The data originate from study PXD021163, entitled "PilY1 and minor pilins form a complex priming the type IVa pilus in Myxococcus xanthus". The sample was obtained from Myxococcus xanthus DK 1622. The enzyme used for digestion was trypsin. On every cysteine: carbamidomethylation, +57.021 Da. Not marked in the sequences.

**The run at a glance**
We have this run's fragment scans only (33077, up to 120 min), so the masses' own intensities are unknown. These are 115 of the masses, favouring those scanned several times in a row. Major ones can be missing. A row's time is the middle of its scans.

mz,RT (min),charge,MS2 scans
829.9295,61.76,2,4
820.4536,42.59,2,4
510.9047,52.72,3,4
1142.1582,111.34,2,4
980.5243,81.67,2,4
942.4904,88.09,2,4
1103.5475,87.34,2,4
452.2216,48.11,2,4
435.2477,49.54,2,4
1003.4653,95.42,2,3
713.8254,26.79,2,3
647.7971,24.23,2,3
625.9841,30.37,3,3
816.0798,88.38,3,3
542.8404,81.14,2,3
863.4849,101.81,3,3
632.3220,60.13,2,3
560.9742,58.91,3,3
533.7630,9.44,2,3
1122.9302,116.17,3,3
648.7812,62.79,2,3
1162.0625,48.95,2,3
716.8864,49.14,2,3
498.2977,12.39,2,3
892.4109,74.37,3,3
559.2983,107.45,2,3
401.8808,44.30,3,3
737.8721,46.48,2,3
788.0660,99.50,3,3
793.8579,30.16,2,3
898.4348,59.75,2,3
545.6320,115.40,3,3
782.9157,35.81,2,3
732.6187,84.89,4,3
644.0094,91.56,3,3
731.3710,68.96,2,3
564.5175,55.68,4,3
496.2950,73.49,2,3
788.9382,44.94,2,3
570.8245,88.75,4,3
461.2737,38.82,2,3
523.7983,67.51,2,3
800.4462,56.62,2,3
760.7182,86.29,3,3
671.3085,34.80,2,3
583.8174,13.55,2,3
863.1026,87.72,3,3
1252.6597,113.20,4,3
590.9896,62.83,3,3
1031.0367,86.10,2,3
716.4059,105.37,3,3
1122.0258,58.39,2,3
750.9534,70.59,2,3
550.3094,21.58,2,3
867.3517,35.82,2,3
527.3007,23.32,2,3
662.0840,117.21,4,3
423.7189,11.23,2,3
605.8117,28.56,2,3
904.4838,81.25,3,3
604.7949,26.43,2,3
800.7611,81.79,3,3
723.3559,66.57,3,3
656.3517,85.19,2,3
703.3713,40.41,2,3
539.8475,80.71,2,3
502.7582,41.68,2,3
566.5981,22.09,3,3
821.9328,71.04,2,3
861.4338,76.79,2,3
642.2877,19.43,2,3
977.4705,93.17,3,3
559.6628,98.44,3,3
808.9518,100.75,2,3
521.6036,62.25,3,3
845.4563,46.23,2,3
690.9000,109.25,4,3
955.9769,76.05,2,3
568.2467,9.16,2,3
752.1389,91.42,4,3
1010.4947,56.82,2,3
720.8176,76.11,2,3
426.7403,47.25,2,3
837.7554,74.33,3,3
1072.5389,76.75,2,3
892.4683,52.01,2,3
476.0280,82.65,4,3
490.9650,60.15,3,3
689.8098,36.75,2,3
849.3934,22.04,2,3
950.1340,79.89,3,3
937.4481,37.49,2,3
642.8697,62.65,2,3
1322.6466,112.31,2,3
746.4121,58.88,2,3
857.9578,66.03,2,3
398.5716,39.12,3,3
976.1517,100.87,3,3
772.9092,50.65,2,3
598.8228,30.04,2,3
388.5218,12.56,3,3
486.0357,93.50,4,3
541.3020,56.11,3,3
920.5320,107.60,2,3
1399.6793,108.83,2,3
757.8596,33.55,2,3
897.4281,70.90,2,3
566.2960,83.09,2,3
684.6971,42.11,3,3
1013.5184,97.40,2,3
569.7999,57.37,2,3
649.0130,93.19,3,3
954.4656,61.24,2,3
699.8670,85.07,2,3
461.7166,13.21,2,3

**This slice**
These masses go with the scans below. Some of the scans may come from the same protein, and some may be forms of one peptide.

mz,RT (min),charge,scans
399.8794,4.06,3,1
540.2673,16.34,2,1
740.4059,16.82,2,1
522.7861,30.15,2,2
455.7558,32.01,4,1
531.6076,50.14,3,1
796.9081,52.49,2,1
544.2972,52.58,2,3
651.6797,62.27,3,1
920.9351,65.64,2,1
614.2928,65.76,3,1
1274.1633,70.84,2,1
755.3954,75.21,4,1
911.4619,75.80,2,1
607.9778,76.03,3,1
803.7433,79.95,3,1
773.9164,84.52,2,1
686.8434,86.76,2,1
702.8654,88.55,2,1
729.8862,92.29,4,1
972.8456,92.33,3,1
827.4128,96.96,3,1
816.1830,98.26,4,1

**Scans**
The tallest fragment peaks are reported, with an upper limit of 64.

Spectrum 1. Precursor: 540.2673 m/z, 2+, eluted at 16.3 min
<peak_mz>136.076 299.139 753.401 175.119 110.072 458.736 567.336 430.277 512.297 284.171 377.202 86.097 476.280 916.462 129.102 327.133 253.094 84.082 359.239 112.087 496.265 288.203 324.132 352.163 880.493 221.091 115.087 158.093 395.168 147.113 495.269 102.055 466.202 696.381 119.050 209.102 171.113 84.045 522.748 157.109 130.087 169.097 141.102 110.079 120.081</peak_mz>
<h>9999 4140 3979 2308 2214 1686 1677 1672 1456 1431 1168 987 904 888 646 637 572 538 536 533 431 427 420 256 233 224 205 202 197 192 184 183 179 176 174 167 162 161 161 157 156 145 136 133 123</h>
Leading candidate: YYGEHAAIR
Assignment confidence: 99%
Close rivals: none found
Assignments: y1 = 175.119, y2 = 288.203, y3 = 359.239, y4 = 430.277, y5 = 567.336, y5^2 = 284.171, y6 = 696.381, y7 = 753.401, y7^2 = 377.202, y8 = 916.462, y8^2 = 458.736, b2 = 327.133, y1-H2O = 157.109, y1-NH3 = 158.093, a2 = 299.139, int(HA) = 209.102, int(YG) = 221.091, int(GEH) = 324.132, int(GEHA) = 395.168, immonium E-H2O = 84.045, immonium L/I = 86.097, immonium E = 102.055, immonium H = 110.072, immonium R-NH3 = 112.087, immonium Y = 136.076

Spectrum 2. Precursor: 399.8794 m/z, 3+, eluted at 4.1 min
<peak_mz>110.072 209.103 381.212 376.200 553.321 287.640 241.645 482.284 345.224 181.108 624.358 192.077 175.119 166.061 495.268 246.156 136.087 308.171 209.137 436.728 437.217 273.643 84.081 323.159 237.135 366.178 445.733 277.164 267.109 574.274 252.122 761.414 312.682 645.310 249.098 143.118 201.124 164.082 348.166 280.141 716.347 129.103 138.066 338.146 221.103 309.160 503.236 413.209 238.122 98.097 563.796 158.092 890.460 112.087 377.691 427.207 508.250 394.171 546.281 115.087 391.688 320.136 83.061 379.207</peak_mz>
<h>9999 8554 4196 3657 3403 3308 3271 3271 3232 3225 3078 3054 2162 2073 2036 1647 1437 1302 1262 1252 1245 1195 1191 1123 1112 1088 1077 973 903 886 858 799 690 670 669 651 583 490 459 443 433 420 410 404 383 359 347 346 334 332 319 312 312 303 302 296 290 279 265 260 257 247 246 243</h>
Leading candidate: AHVEHAAHVAR
Assignment confidence: 99%
Close rivals: none found
Assignments: y1 = 175.119, y2 = 246.156, y3 = 345.224, y4 = 482.284, y4^2 = 241.645, y5 = 553.321, y5^2 = 277.164, y6 = 624.358, y6^2 = 312.682, y7 = 761.414, y7^2 = 381.212, y8 = 890.460, y8^2 = 445.733, y9^2 = 495.268, y10^2 = 563.796, y10^3 = 376.200, b2 = 209.103, b3 = 308.171, b4 = 437.217, b5 = 574.274, b5^2 = 287.640, b6 = 645.310, b6^2 = 323.159, b7 = 716.347, b8^2 = 427.207, y1-NH3 = 158.092, y8-H2O^2 = 436.728, a2 = 181.108, a5 = 546.281, int(HV) = 237.135, int(EH-H2O) = 249.098, int(EH) = 267.109, int(HAA) = 280.141, int(EHA-H2O) = 320.136, int(EHA) = 338.146, int(HVE-H2O) = 348.166, int(HVE) = 366.178, int(AAHV) = 379.207, int(HVEH) = 503.236, immonium H = 110.072, immonium R-NH3 = 112.087

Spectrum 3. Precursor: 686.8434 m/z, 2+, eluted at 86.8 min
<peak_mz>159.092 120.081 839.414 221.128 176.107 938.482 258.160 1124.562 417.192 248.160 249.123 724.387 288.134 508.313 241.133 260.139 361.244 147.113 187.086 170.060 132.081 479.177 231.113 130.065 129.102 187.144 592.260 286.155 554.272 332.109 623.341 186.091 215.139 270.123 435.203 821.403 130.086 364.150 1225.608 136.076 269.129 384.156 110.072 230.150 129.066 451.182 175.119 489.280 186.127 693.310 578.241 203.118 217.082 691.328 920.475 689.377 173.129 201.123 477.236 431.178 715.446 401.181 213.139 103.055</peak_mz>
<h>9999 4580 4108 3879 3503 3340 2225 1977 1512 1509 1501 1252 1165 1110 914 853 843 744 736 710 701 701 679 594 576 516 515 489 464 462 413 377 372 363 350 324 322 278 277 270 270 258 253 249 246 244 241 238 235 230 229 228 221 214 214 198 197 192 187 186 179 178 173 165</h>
Leading candidate: FTWVDTDFLTK
Assignment confidence: 99%
Close rivals: none found
Assignments: y1 = 147.113, y2 = 248.160, y3 = 361.244, y4 = 508.313, y5 = 623.341, y6 = 724.387, y7 = 839.414, y8 = 938.482, y9 = 1124.562, y10 = 1225.608, b2 = 249.123, b3 = 435.203, y1-H2O = 129.102, y1-NH3 = 130.086, y2-H2O = 230.150, y7-H2O = 821.403, y8-H2O = 920.475, y9-NH3^2 = 554.272, b2-H2O = 231.113, b3-H2O = 417.192, a2 = 221.128, int(LT-CO) = 187.144, int(LT) = 215.139, int(DT) = 217.082, int(WV-CO) = 258.160, int(TW-CO) = 260.139, int(TW-H2O) = 270.123, int(WV) = 286.155, int(TW) = 288.134, int(DTD) = 332.109, int(TDF) = 364.150, int(WVD) = 401.181, int(VDTD) = 431.178, int(TDFL) = 477.236, int(DTDF) = 479.177, immonium F = 120.081, immonium W = 159.092

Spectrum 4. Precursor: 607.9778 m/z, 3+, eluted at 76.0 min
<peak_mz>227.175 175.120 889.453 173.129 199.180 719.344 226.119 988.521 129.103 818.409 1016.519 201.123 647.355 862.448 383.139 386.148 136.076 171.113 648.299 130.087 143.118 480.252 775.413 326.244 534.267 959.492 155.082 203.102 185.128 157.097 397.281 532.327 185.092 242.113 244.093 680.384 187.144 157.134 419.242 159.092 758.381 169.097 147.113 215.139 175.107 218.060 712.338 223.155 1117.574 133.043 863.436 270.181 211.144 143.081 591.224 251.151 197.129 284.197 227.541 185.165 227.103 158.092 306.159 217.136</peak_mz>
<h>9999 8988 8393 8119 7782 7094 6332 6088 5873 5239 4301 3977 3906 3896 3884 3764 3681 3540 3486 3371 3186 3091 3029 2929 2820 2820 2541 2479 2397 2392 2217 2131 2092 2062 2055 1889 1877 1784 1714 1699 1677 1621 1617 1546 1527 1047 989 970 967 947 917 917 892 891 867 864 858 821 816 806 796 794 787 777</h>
Leading candidate: TTGIFNATGPSQDLLMR
Assignment confidence: 99%
Close rivals: none found
Assignments: y1 = 175.120, y2 = 306.159, y3 = 419.242, y4 = 532.327, y5 = 647.355, y6 = 775.413, y7 = 862.448, y8 = 959.492, y8^2 = 480.252, y9 = 1016.519, y10 = 1117.574, b2 = 203.102, y1-NH3 = 158.092, y6-NH3 = 758.381, b2-H2O = 185.092, b3-H2O = 242.113, a2 = 175.107
Looks chimeric with: LLVAVANPFDR [z=2] - b2 = 227.175, b3 = 326.244, b4 = 397.281, y4 = 534.267, y6 = 719.344, y8 = 889.453, y9 = 988.521

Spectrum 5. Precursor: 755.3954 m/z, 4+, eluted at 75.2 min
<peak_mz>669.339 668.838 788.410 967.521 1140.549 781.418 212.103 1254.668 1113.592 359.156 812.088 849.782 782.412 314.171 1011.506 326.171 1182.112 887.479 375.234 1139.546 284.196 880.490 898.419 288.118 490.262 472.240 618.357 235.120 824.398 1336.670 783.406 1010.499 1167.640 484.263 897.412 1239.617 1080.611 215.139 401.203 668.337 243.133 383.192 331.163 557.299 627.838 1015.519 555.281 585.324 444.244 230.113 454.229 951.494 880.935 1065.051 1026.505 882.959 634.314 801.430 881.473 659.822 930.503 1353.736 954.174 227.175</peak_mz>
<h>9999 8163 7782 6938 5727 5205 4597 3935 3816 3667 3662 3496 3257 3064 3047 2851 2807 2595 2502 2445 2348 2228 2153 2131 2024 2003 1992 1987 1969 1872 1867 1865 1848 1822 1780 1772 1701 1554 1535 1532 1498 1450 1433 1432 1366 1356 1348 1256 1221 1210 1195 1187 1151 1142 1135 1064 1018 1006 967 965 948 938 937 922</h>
Leading candidate: ASAELLAPHVQHYTFVSSISVYKDLSR
Assignment confidence: 99%
Close rivals: none found
Assignments: y3 = 375.234, y4 = 490.262, y5 = 618.357, y6 = 781.418, y7 = 880.490, y8 = 967.521, y8^2 = 484.263, y9 = 1080.611, y10 = 1167.640, y12 = 1353.736, y14^2 = 801.430, y16^2 = 951.494, y17^2 = 1015.519, y18^2 = 1065.051, y20^2 = 1182.112, y20^3 = 788.410, y21^3 = 812.088, y22^3 = 849.782, y23^3 = 887.479, y25^3 = 954.174, b3 = 230.113, b4 = 359.156, b5 = 472.240, b6 = 585.324, b12 = 1254.668, b12^2 = 627.838, b16^2 = 882.959, b3-H2O = 212.103, b5-H2O = 454.229, a4 = 331.163, a5 = 444.244, int(EL-CO) = 215.139, int(LL) = 227.175, int(PH) = 235.120, int(EL) = 243.133, int(SAE) = 288.118, int(AEL) = 314.171, int(SAEL) = 401.203

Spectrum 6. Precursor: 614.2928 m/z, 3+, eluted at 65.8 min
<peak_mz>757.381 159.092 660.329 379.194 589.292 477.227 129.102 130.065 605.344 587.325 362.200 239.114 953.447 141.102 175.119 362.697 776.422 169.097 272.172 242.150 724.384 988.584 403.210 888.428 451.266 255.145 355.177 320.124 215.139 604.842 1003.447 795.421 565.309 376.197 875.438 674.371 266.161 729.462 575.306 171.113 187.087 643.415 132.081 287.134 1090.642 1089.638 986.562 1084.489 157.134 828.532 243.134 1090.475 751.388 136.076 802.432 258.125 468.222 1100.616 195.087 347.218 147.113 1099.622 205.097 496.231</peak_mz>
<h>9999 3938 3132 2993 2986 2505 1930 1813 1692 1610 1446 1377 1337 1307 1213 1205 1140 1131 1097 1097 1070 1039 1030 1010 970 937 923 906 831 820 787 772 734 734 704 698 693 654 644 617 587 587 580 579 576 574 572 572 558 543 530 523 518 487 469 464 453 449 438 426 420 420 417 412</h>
Leading candidate: HKVEAWSDMPAWMPR
Assignment confidence: 99%
Close rivals: none found
Assignments: y1 = 175.119, y2 = 272.172, y3 = 403.210, y4 = 589.292, y5 = 660.329, y6 = 757.381, y6^2 = 379.194, y7 = 888.428, y8 = 1003.447, y9 = 1090.475, b2 = 266.161, b5 = 565.309, b6 = 751.388, b6^2 = 376.197, b8 = 953.447, b8^2 = 477.227, b9 = 1084.489, y2-NH3 = 255.145, b3-H2O = 347.218, b8-H2O^2 = 468.222, int(PA-CO) = 141.102, int(PA) = 169.097, int(AW) = 258.125, int(PAW) = 355.177, immonium W = 159.092

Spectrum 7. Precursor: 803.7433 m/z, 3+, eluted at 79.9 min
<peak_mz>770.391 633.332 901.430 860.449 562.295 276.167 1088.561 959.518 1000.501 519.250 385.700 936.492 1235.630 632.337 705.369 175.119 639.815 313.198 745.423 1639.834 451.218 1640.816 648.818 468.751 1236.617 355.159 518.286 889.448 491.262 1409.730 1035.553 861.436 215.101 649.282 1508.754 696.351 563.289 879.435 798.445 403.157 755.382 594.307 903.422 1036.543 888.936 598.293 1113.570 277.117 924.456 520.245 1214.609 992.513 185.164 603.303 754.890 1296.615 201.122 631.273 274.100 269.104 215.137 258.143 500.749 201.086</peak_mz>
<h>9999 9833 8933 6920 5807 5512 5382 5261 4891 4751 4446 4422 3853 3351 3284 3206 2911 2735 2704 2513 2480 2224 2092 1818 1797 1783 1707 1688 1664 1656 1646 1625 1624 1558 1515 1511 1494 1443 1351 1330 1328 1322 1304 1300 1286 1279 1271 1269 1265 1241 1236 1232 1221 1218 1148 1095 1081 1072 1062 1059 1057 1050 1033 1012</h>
Leading candidate: VGRPGPSLGDVCTLVMHAASASAR
Assignment confidence: 99%
Close rivals: none found
Assignments: y1 = 175.119, y5 = 491.262, y6 = 562.295, y7 = 633.332, y8 = 770.391, y8^2 = 385.700, y9 = 901.430, y9^2 = 451.218, y10 = 1000.501, y10^2 = 500.749, y11 = 1113.570, y12 = 1214.609, b3 = 313.198, b10 = 936.492, b10^2 = 468.751, b11 = 1035.553, b11^2 = 518.286, b12^2 = 598.293, b13 = 1296.615, b13^2 = 648.818, b14 = 1409.730, b14^2 = 705.369, b15^2 = 754.890, b16 = 1639.834, b17^2 = 888.936, b18^2 = 924.456, b13-H2O^2 = 639.815, b14-H2O^2 = 696.351, int(SL) = 201.122, int(DV) = 215.101, int(TL) = 215.137, int(SLG) = 258.143, int(MH) = 269.104

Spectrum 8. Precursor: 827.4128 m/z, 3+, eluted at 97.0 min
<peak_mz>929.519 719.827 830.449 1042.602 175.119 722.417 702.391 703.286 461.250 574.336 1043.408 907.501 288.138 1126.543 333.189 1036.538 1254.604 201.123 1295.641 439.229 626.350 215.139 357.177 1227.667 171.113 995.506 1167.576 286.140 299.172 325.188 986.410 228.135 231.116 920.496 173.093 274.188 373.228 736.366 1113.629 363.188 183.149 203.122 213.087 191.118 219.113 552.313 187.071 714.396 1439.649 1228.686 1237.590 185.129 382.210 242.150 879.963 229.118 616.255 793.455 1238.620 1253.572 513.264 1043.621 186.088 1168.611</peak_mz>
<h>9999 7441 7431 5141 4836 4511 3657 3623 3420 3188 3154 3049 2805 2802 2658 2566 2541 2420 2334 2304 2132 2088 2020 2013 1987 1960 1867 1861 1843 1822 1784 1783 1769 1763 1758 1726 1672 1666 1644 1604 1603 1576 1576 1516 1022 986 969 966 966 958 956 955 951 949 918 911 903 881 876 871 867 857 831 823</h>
Leading candidate: MEAHFSPGEGPLNAIVQQIQSAR
Assignment confidence: 99%
Close rivals: none found
Assignments: y1 = 175.119, y3 = 333.189, y4 = 461.250, y5 = 574.336, y6 = 702.391, y7 = 830.449, y8 = 929.519, y9 = 1042.602, y10 = 1113.629, y11 = 1227.667, b5 = 616.255, b6 = 703.286, b9 = 986.410, b12 = 1253.572, b14^2 = 719.827, int(AI) = 185.129, int(NA) = 186.088, int(GE) = 187.071, int(LN) = 228.135, int(QI) = 242.150, int(LNA) = 299.172, int(PLN) = 325.188, int(GPLN) = 382.210

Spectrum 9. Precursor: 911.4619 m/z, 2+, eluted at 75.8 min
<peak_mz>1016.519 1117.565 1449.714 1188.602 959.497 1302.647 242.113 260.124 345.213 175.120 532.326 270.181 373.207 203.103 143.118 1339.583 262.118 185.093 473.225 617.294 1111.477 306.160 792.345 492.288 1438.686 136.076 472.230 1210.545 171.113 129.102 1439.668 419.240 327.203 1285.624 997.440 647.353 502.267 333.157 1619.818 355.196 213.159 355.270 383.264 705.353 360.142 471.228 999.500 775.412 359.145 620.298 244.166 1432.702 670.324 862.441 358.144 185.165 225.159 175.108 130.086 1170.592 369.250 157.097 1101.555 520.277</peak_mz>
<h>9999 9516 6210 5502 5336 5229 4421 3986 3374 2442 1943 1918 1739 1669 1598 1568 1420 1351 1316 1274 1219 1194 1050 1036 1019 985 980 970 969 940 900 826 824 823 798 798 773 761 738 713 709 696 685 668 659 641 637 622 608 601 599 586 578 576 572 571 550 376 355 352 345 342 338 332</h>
Same neutral mass as scan 4, in a different charge state and at about the same time. Shared peaks include that scan's y3, y4, y5, y6, y7, y8, y9 and y10.
Leading candidate: TTGIFNATGPSQDLLMR
Assignment confidence: 99%
Close rivals: none found
Assignments: y1 = 175.120, y2 = 306.160, y3 = 419.240, y4 = 532.326, y5 = 647.353, y6 = 775.412, y7 = 862.441, y8 = 959.497, y9 = 1016.519, y10 = 1117.565, y11 = 1188.602, y12 = 1302.647, y13 = 1449.714, y15 = 1619.818, b2 = 203.103, b3 = 260.124, b4 = 373.207, b5 = 520.277, b7 = 705.353, y9-NH3 = 999.500, y11-H2O = 1170.592, y12-NH3 = 1285.624, b2-H2O = 185.093, b3-H2O = 242.113, b4-H2O = 355.196, b5-H2O = 502.267, b6-NH3 = 617.294, a2 = 175.108, a4 = 345.213, int(FN) = 262.118, int(FNA) = 333.157
Looks chimeric with: IGVIVEVNCETDFVAR [z=2] - b2 = 171.113, b3 = 270.181, b4 = 383.264, y8 = 997.440, y9 = 1111.477, y10 = 1210.545

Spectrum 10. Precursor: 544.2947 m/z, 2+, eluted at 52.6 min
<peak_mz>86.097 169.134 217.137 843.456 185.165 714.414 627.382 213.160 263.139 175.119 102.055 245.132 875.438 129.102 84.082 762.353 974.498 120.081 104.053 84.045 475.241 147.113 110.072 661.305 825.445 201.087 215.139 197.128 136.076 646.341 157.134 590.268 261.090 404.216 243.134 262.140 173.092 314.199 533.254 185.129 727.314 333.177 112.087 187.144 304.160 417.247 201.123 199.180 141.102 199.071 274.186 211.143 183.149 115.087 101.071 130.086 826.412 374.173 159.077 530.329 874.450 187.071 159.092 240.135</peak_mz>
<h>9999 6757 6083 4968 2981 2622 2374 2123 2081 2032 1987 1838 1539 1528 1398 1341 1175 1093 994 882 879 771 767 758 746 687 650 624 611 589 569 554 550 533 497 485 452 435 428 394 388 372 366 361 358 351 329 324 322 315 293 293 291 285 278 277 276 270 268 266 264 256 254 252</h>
Leading candidate: LMESPLLER
Assignment confidence: 99%
Close rivals: none found
Assignments: y1 = 175.119, y2 = 304.160, y3 = 417.247, y4 = 530.329, y5 = 627.382, y5^2 = 314.199, y6 = 714.414, y7 = 843.456, y8 = 974.498, b2 = 245.132, b3 = 374.173, y7-H2O = 825.445, a2 = 217.137, int(PL-CO) = 183.149, int(PL) = 211.143, int(LE-CO) = 215.139, int(LE) = 243.134, int(ME) = 261.090, immonium E-H2O = 84.045, immonium L/I = 86.097, immonium E = 102.055, immonium M = 104.053, immonium R-NH3 = 112.087
Looks chimeric with: VLLTADGGWR [z=2] - b2 = 213.160, y4 = 475.241, y5 = 590.268, y6 = 661.305, y7 = 762.353, y8 = 875.438

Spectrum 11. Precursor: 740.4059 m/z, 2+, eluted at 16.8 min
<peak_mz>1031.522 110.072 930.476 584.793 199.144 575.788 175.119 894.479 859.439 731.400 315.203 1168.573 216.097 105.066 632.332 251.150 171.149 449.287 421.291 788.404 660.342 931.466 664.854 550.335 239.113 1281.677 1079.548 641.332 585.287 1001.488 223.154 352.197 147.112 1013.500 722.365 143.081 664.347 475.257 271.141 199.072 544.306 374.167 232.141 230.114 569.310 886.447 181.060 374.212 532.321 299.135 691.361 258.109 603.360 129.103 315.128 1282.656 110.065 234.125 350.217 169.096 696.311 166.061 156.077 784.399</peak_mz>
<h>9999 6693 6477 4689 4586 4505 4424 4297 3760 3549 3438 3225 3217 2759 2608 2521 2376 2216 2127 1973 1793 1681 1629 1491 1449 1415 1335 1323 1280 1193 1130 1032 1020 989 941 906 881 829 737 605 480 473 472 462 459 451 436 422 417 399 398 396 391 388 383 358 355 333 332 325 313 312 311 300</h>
Leading candidate: VVLHTAAQNATAQR
Assignment confidence: 99%
Close rivals: none found
Assignments: y1 = 175.119, y3 = 374.212, y4 = 475.257, y6 = 660.342, y7 = 788.404, y8 = 859.439, y9 = 930.476, y10 = 1031.522, y11 = 1168.573, y11^2 = 584.793, y12 = 1281.677, y12^2 = 641.332, b2 = 199.144, b4 = 449.287, b5 = 550.335, y10-H2O = 1013.500, y11-H2O^2 = 575.788, y12-H2O^2 = 632.332, b5-H2O = 532.321, b6-H2O = 603.360, a2 = 171.149, a4 = 421.291, precursor-H2O^2 = 731.400, int(AA) = 143.081, int(LH-CO) = 223.154, int(HT) = 239.113, int(LH) = 251.150, int(AAQ) = 271.141, int(VLH) = 350.217, int(LHT) = 352.197, immonium H = 110.072

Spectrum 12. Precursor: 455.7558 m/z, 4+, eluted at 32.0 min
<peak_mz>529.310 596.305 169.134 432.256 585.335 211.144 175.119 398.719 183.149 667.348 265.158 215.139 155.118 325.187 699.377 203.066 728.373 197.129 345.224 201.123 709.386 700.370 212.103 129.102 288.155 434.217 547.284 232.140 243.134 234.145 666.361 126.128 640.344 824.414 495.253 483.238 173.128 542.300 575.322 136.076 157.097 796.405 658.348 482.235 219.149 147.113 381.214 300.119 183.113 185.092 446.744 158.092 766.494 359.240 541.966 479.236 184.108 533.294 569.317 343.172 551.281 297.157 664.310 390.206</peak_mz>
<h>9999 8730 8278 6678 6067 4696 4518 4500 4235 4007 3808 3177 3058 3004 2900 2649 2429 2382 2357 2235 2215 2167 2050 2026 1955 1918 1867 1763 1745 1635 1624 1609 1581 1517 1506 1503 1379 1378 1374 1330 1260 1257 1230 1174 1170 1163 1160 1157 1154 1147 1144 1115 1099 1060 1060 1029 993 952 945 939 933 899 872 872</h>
Leading candidate: PVTLRPAKPSDEPSLGR
Assignment confidence: 99%
Close rivals: none found
Assignments: y1 = 175.119, y2 = 232.140, y3 = 345.224, y4 = 432.256, y5 = 529.310, y5^2 = 265.158, y6 = 658.348, y9^2 = 479.236, y15^3 = 541.966, b2 = 197.129, y1-NH3 = 158.092, y6-H2O = 640.344, a2 = 169.134, int(PSD) = 300.119, int(PAKPSD) = 596.305, y15^3 M+1 = 542.300

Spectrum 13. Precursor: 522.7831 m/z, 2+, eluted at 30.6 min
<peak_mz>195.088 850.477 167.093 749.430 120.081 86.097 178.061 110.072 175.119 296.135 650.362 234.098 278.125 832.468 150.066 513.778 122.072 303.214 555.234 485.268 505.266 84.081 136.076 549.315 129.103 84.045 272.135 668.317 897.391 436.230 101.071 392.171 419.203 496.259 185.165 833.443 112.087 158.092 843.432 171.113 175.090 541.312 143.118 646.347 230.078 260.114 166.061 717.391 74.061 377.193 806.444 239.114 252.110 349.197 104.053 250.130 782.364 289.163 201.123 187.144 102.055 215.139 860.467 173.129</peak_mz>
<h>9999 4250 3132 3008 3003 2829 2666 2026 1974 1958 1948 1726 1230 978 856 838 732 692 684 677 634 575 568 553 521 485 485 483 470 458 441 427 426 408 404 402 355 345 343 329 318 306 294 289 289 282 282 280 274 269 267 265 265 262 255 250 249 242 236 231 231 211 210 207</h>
Leading candidate: GHTVTLFNR
Assignment confidence: 99%
Close rivals: none found
Assignments: y1 = 175.119, y2 = 289.163, y3 = 436.230, y4 = 549.315, y5 = 650.362, y6 = 749.430, y7 = 850.477, b2 = 195.088, b3 = 296.135, y1-NH3 = 158.092, y2-NH3 = 272.135, y3-NH3 = 419.203, y7-H2O = 832.468, y8-H2O^2 = 485.268, b3-H2O = 278.125, b4-H2O = 377.193, a2 = 167.093, precursor-H2O^2 = 513.778, int(TV-CO) = 173.129, int(TL-CO) = 187.144, int(TV) = 201.123, int(TL) = 215.139, int(HT) = 239.114, immonium T = 74.061, immonium L/I = 86.097, immonium H = 110.072, immonium R-NH3 = 112.087, immonium F = 120.081

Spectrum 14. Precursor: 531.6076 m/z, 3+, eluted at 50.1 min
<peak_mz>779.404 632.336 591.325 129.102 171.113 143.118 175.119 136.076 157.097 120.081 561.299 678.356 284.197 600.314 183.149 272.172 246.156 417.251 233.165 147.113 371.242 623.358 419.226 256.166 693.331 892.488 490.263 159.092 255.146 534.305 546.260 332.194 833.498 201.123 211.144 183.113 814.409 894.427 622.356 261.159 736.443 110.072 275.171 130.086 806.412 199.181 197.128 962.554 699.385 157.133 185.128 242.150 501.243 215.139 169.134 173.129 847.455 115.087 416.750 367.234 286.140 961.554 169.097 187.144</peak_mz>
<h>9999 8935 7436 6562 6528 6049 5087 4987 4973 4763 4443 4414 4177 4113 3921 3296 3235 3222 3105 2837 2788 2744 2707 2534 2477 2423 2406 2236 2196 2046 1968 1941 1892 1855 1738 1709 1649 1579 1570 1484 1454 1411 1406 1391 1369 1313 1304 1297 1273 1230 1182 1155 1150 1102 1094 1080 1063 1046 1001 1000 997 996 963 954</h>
Leading candidate: KWDAVVDTSGYVPR
Assignment confidence: 99%
Close rivals: none found
Assignments: y1 = 175.119, y2 = 272.172, y3 = 371.242, y4 = 534.305, y5 = 591.325, y6 = 678.356, y7 = 779.404, y8 = 894.427, b4 = 501.243, b5 = 600.314, b6 = 699.385, b7 = 814.409, y2-NH3 = 255.146, int(DAV) = 286.140, immonium Y = 136.076, immonium W = 159.092
Looks chimeric with: GLLFAAASGQK [z=2] - y1 = 147.113, b2 = 171.113, y2 = 275.171, b3 = 284.197, y3 = 332.194, y4 = 419.226, y5 = 490.263, y6 = 561.299, y7 = 632.336, y9 = 892.488

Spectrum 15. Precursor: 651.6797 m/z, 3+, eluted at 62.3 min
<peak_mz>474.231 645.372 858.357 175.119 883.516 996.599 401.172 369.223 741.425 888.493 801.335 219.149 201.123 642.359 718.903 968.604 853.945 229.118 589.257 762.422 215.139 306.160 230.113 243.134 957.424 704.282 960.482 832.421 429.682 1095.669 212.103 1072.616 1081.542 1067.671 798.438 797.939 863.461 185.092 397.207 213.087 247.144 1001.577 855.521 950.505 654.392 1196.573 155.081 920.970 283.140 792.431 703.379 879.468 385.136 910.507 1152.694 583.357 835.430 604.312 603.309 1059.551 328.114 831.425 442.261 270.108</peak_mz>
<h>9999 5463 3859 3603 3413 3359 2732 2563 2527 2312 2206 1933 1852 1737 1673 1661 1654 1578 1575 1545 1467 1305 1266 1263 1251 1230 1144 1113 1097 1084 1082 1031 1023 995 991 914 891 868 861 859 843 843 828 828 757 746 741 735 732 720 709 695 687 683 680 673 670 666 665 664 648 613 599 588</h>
Leading candidate: VFNVRPGLIVGPDDPSDR
Assignment confidence: 99%
Close rivals: none found
Assignments: y1 = 175.119, y4 = 474.231, y5 = 589.257, y6 = 704.282, y7 = 801.335, y7^2 = 401.172, y8 = 858.357, y8^2 = 429.682, y9 = 957.424, y16^2 = 853.945, b2 = 247.144, b8 = 883.516, b8^2 = 442.261, b9 = 996.599, b10 = 1095.669, b11 = 1152.694, a2 = 219.149, a8 = 855.521, a9 = 968.604, a10 = 1067.671, int(PG) = 155.081, int(PS) = 185.092, int(PD) = 213.087, int(GPD) = 270.108, int(PDD) = 328.114, int(GPDD) = 385.136

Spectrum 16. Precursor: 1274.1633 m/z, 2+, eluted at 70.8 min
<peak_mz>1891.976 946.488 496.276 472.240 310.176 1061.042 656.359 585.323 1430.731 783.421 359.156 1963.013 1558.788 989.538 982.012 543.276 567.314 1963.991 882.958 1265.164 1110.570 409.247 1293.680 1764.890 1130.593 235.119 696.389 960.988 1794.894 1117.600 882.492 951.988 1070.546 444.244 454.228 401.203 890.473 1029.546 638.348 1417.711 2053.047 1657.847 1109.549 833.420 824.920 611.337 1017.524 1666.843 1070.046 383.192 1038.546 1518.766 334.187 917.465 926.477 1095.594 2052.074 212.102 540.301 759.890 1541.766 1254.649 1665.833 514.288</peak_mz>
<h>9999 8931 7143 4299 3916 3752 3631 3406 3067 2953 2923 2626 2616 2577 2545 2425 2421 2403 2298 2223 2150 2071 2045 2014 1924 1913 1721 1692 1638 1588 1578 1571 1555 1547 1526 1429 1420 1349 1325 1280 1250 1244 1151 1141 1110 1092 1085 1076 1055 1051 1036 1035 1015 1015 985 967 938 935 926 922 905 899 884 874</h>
Compared with scan 5, this peptide measures about 471.24 Da lighter. The peaks in common include scan 5's b4, b5, b6, b12 and b16^2. Moved by the same mass: scan 5's y6 to 310.176 (y2 here), y7 to 409.247 (y3 here), y8 to 496.276 (y4 here), y10 to 696.389 (y6 here), y12 to 882.492 (y8 here).
Leading candidate: ASAELLAPHVQHYTFVSSISVYK
Assignment confidence: 99%
Close rivals: none found
Assignments: y2 = 310.176, y3 = 409.247, y4 = 496.276, y6 = 696.389, y7 = 783.421, y8 = 882.492, y10 = 1130.593, y11 = 1293.680, y12 = 1430.731, y13 = 1558.788, y14 = 1657.847, y15 = 1794.894, y16 = 1891.976, y16^2 = 946.488, y17 = 1963.013, y17^2 = 982.012, y18^2 = 1038.546, b4 = 359.156, b5 = 472.240, b6 = 585.323, b7 = 656.359, b9 = 890.473, b10 = 989.538, b11 = 1117.600, b12 = 1254.649, b13 = 1417.711, b14 = 1518.766, b14^2 = 759.890, b15 = 1665.833, b15^2 = 833.420, b16 = 1764.890, b16^2 = 882.958, b17^2 = 926.477, b19 = 2052.074, b20^2 = 1070.046, y13-NH3 = 1541.766, b3-H2O = 212.102, b5-H2O = 454.228, b6-H2O = 567.314, b7-H2O = 638.348, b17-H2O^2 = 917.465, b18-H2O^2 = 960.988, b19-H2O^2 = 1017.524, b20-H2O^2 = 1061.042, b21-H2O^2 = 1110.570, a5 = 444.244, precursor-H2O^2 = 1265.164, int(PH) = 235.119, int(PHV) = 334.187, int(SAEL) = 401.203, b20^2 M+1 = 1070.546, b15 M+1 = 1666.843

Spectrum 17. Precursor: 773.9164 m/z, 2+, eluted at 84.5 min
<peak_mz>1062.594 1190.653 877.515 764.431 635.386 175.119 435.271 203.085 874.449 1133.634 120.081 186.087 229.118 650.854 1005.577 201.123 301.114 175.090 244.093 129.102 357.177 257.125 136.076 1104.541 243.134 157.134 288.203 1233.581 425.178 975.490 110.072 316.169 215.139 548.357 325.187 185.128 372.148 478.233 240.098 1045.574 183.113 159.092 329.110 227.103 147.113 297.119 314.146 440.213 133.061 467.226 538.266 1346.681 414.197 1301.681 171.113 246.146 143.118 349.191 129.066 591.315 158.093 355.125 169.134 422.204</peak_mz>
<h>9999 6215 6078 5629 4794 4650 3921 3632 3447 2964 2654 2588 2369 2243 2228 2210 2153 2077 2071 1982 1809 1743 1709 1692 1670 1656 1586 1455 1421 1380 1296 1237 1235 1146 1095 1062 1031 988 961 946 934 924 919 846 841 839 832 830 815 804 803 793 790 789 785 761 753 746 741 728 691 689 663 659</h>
Leading candidate: LDQGAGQLESIFLR
Assignment confidence: 99%
Close rivals: none found
Assignments: y1 = 175.119, y2 = 288.203, y3 = 435.271, y4 = 548.357, y5 = 635.386, y6 = 764.431, y7 = 877.515, y8 = 1005.577, y9 = 1062.594, y10 = 1133.634, y11 = 1190.653, b2 = 229.118, b3 = 357.177, b4 = 414.197, y1-NH3 = 158.093, y9-NH3 = 1045.574, y12-NH3 = 1301.681, y12-H2O^2 = 650.854, b5-H2O = 467.226, a2 = 201.123, int(GA) = 129.066, int(QG) = 186.087, int(LE-CO) = 215.139, int(LE) = 243.134, int(DQ) = 244.093, int(QGA) = 257.125, int(DQG) = 301.114, int(QGAG) = 314.146, immonium F = 120.081
Looks chimeric with: MALEETPWLEMAK [z=2] - y1 = 147.113, b2 = 203.085, b3 = 316.169, y3 = 349.191, y4 = 478.233, y5 = 591.315, y7 = 874.449, y9 = 1104.541, y10 = 1233.581

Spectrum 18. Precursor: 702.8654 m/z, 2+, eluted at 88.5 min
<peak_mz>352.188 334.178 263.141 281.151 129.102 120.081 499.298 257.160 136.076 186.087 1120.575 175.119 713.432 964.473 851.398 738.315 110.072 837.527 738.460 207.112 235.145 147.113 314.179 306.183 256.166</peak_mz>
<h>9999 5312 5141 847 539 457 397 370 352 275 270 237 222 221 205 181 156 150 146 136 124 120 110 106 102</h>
Leading candidate: GAGVGVLLAEEMMK
Assignment confidence: 90%
Close rivals: none found
Assignments: y1 = 147.113, y6 = 738.315, y7 = 851.398, y10 = 1120.575, b3 = 186.087, y1-H2O = 129.102

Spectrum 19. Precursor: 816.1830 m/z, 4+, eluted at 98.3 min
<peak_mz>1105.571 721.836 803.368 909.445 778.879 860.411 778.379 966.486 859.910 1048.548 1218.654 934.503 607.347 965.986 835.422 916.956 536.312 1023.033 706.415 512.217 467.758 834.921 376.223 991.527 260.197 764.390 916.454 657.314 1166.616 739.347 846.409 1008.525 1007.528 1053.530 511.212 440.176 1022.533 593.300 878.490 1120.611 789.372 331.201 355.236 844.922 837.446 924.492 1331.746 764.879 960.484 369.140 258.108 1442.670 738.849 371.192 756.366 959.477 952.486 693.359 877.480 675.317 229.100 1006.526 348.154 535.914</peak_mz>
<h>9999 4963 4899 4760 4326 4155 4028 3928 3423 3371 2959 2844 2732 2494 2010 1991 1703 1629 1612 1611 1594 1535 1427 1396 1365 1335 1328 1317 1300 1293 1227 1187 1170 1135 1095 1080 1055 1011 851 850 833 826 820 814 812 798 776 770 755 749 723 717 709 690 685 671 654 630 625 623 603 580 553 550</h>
Leading candidate: VIYPGLTSHPDHATAQELLLGGGPMVAFEIK
Assignment confidence: 90%
Close rivals: none found
Assignments: y2 = 260.197, y4 = 536.312, y5 = 607.347, y6 = 706.415, y7 = 837.446, y8 = 934.503, y8^2 = 467.758, y9 = 991.527, y10 = 1048.548, y11 = 1105.571, y12 = 1218.654, y13 = 1331.746, b3 = 376.223, b16^2 = 844.922, b17^2 = 909.445, b18^2 = 965.986, b19^2 = 1022.533, int(AFE) = 348.154, int(QEL) = 371.192, int(PGLTSH) = 593.300, int(PMVAFE) = 675.317, b18^2 M+1 = 966.486, b19^2 M+1 = 1023.033

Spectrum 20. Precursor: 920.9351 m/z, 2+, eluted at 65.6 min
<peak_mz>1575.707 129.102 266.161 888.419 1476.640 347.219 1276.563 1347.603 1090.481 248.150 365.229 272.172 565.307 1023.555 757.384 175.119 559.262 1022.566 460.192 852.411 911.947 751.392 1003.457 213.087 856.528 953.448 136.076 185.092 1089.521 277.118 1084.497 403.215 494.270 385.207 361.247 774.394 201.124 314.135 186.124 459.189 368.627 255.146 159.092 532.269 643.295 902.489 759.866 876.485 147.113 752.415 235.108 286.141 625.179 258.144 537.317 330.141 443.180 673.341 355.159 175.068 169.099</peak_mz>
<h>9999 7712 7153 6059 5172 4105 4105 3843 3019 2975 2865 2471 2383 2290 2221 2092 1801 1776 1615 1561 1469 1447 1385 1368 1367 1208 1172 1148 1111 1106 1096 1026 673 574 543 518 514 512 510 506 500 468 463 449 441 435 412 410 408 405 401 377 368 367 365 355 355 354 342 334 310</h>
The same neutral mass as scan 6, at another charge and at about the same time. Shared peaks include that scan's b9, y1, y2, y3, y6, y7, y8 and y9.
Leading candidate: HKVEAWSDMPAWMPR
Assignment confidence: 99%
Close rivals: none found
Assignments: y1 = 175.119, y2 = 272.172, y3 = 403.215, y6 = 757.384, y7 = 888.419, y8 = 1003.457, y9 = 1090.481, y10 = 1276.563, y11 = 1347.603, y12 = 1476.640, y13 = 1575.707, y14^2 = 852.411, b2 = 266.161, b3 = 365.229, b4 = 494.270, b5 = 565.307, b6 = 751.392, b8 = 953.448, b9 = 1084.497, y2-NH3 = 255.146, y5-NH3 = 643.295, b2-H2O = 248.150, b3-H2O = 347.219, a5 = 537.317, precursor-H2O^2 = 911.947, int(PA) = 169.099, immonium W = 159.092

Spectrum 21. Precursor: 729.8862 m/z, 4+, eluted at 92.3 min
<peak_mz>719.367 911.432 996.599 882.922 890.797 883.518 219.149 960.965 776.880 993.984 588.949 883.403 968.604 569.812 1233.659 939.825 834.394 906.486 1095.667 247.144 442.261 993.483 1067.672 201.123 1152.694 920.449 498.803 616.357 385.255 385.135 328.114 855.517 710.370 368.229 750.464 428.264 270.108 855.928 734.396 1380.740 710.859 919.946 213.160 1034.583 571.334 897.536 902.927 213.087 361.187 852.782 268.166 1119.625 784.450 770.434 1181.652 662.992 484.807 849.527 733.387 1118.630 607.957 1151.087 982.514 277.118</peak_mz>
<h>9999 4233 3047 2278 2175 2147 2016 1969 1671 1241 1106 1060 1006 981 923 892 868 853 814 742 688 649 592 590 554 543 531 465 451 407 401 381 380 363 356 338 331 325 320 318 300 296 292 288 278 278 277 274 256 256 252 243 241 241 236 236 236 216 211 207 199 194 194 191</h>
Against scan 15, this peptide measures about 963.50 Da heavier. Shared peaks include that scan's b2, b8, b8^2, b9, b10 and b11. Moved by the same mass, divided by the ion's charge: scan 15's y7^2 to 882.922 (y14^2 here), y8^2 to 911.432 (y15^2 here).
Leading candidate: VFNVRPGLIVGPDDPSDRFTYWPLR
Assignment confidence: 99%
Close rivals: none found
Assignments: y3 = 385.255, y4 = 571.334, y5 = 734.396, y7 = 982.514, y8^2 = 569.812, y11^2 = 719.367, y12^2 = 776.880, y13^2 = 834.394, y14^2 = 882.922, y14^3 = 588.949, y15^2 = 911.432, y15^3 = 607.957, y16^2 = 960.965, y20^2 = 1151.087, y22^3 = 852.782, y23^3 = 890.797, y24^3 = 939.825, b2 = 247.144, b3 = 361.187, b5 = 616.357, b7 = 770.434, b8 = 883.518, b8^2 = 442.261, b9 = 996.599, b9^2 = 498.803, b10 = 1095.667, b11 = 1152.694, y3-NH3 = 368.229, y11-NH3^2 = 710.859, a2 = 219.149, a8 = 855.517, a9 = 968.604, a10 = 1067.672, int(PD) = 213.087, int(IV) = 213.160, int(PGL) = 268.166, int(GPD) = 270.108, int(PDD) = 328.114, int(GPDD) = 385.135

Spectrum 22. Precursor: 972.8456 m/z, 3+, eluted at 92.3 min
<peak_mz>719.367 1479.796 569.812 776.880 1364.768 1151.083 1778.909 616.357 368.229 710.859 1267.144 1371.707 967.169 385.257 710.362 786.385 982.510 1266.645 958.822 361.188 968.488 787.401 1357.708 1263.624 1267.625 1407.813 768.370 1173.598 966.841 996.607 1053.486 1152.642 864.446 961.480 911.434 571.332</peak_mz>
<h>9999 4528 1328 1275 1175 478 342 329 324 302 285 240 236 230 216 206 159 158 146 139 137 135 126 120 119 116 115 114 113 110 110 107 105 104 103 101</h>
The same neutral mass as scan 21, at another charge and at about the same time. The peaks in common include scan 21's y3, y4, y7, y8^2, y11^2, y12^2, y15^2 and y20^2.
Leading candidate: VFNVRPGLIVGPDDPSDRFTYWPLR
Assignment confidence: 90%
Close rivals: none found
Assignments: y3 = 385.257, y4 = 571.332, y7 = 982.510, y8^2 = 569.812, y11^2 = 719.367, y12^2 = 776.880, y15^2 = 911.434, y20^2 = 1151.083, b3 = 361.188, b5 = 616.357, b9 = 996.607, b13 = 1364.768, b14 = 1479.796, b17 = 1778.909, b21^2 = 1173.598, b22^2 = 1266.645, b24^2 = 1371.707, y3-NH3 = 368.229, y11-H2O^2 = 710.362, y11-NH3^2 = 710.859, y12-NH3^2 = 768.370, precursor-H2O^3 = 966.841, precursor-NH3^3 = 967.169, b22^2 M+1 = 1267.144

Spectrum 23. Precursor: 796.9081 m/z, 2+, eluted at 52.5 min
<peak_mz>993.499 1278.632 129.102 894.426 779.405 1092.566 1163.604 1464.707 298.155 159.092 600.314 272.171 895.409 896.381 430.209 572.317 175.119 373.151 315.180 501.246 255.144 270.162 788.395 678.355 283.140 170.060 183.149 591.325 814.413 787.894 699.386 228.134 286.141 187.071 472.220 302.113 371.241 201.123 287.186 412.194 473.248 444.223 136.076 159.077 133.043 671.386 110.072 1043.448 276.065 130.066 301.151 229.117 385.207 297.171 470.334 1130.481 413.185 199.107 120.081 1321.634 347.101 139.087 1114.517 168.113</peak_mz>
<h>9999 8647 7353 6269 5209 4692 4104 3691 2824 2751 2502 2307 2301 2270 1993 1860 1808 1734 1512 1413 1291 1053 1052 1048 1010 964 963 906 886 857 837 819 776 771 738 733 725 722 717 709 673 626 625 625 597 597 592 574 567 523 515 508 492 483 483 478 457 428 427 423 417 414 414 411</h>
Same neutral mass as scan 14, in a different charge state, but 2 min later. Shared peaks include scan 14's b7, y1, y2, y3, y5, y6, y7 and y8.
Leading candidate: KWDAVVDTSGYVPR
Assignment confidence: 99%
Close rivals: none found
Assignments: y1 = 175.119, y2 = 272.171, y3 = 371.241, y5 = 591.325, y6 = 678.355, y7 = 779.405, y8 = 894.426, y9 = 993.499, y10 = 1092.566, y11 = 1163.604, y12 = 1278.632, y13 = 1464.707, b2 = 315.180, b3 = 430.209, b4 = 501.246, b5 = 600.314, b6 = 699.386, b7 = 814.413, b12 = 1321.634, y2-NH3 = 255.144, b2-H2O = 297.171, b2-NH3 = 298.155, b3-H2O = 412.194, b3-NH3 = 413.185, a2 = 287.186, a4 = 473.248, a5 = 572.317, a6 = 671.386, precursor-H2O^2 = 787.894, precursor-NH3^2 = 788.395, int(DA-CO) = 159.077, int(DA) = 187.071, int(DAV) = 286.141, int(WD) = 302.113, int(WDA) = 373.151, int(DAVV) = 385.207, int(WDAV) = 472.220, immonium Y = 136.076, immonium W = 159.092

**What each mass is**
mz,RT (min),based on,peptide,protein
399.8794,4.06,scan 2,AHVEHAAHVAR,Cys/Met metabolism PLP-dependent enzyme (Q1DAY0)
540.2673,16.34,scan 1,YYGEHAAIR,"ABC transporter, ATP-binding protein (Q1DC24)"
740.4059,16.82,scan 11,VVLHTAAQNATAQR,"Acetyltransferase, GNAT family (Q1D9T6)"
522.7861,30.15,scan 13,GHTVTLFNR,NAD dependent epimerase/dehydratase family (Q1DEX1)
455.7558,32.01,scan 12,PVTLRPAKPSDEPSLGR,"Acetyltransferase, GNAT family (Q1D9T6)"
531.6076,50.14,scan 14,KWDAVVDTSGYVPR,NAD dependent epimerase/dehydratase family (Q1DEX1)
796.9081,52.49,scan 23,KWDAVVDTSGYVPR,NAD dependent epimerase/dehydratase family (Q1DEX1)
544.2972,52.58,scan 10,LMESPLLER,Cys/Met metabolism PLP-dependent enzyme (Q1DAY0)
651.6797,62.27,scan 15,VFNVRPGLIVGPDDPSDR,NAD dependent epimerase/dehydratase family (Q1DEX1)
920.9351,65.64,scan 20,HKVEAWSDMPAWMPR,NAD dependent epimerase/dehydratase family (Q1DEX1)
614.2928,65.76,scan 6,HKVEAWSDMPAWMPR,NAD dependent epimerase/dehydratase family (Q1DEX1)
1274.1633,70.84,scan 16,ASAELLAPHVQHYTFVSSISVYK,NAD dependent epimerase/dehydratase family (Q1DEX1)
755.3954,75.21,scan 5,ASAELLAPHVQHYTFVSSISVYKDLSR,NAD dependent epimerase/dehydratase family (Q1DEX1)
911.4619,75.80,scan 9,TTGIFNATGPSQDLLMR,NAD dependent epimerase/dehydratase family (Q1DEX1)
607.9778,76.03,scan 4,TTGIFNATGPSQDLLMR,NAD dependent epimerase/dehydratase family (Q1DEX1)
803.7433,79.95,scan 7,VGRPGPSLGDVCTLVMHAASASAR,Cys/Met metabolism PLP-dependent enzyme (Q1DAY0)
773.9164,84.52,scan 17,LDQGAGQLESIFLR,"ABC transporter, ATP-binding protein (Q1DC24)"
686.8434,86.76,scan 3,FTWVDTDFLTK,NAD dependent epimerase/dehydratase family (Q1DEX1)
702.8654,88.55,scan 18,GAGVGVLLAEEMMK,"Acetyltransferase, GNAT family (Q1D9T6)"
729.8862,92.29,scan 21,VFNVRPGLIVGPDDPSDRFTYWPLR,NAD dependent epimerase/dehydratase family (Q1DEX1)
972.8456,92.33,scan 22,VFNVRPGLIVGPDDPSDRFTYWPLR,NAD dependent epimerase/dehydratase family (Q1DEX1)
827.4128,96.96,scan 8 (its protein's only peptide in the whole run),MEAHFSPGEGPLNAIVQQIQSAR,phospholipase D (Q1D9N5) (rests on one peptide)
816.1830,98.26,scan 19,VIYPGLTSHPDHATAQELLLGGGPMVAFEIK,Cys/Met metabolism PLP-dependent enzyme (Q1DAY0)

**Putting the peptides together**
- Scans 1 and 17: 2 peptides of ABC transporter, ATP-binding protein (MXAN_1547, Q1DC24). These scans cover residues 10-18 and 287-300 of its 309 residues.
- Scans 2, 7, 10 and 19: 4 peptides of Cys/Met metabolism PLP-dependent enzyme (MXAN_1955, Q1DAY0). These scans cover residues 261-271, 273-312 and 328-351 of its 394 residues.
- Scans 3, 4, 5, 6, 9, 13, 14, 15, 16, 20, 21, 22 and 23: 9 peptides of NAD dependent epimerase/dehydratase family (MXAN_0533, Q1DEX1). These scans cover residues 73-81, 114-127, 131-157, 200-224, 261-277 and 293-318 of its 391 residues.
- Scans 11, 12 and 18: 3 peptides of Acetyltransferase, GNAT family (MXAN_2367, Q1D9T6). These scans cover residues 2-18, 103-116 and 126-139 of its 164 residues.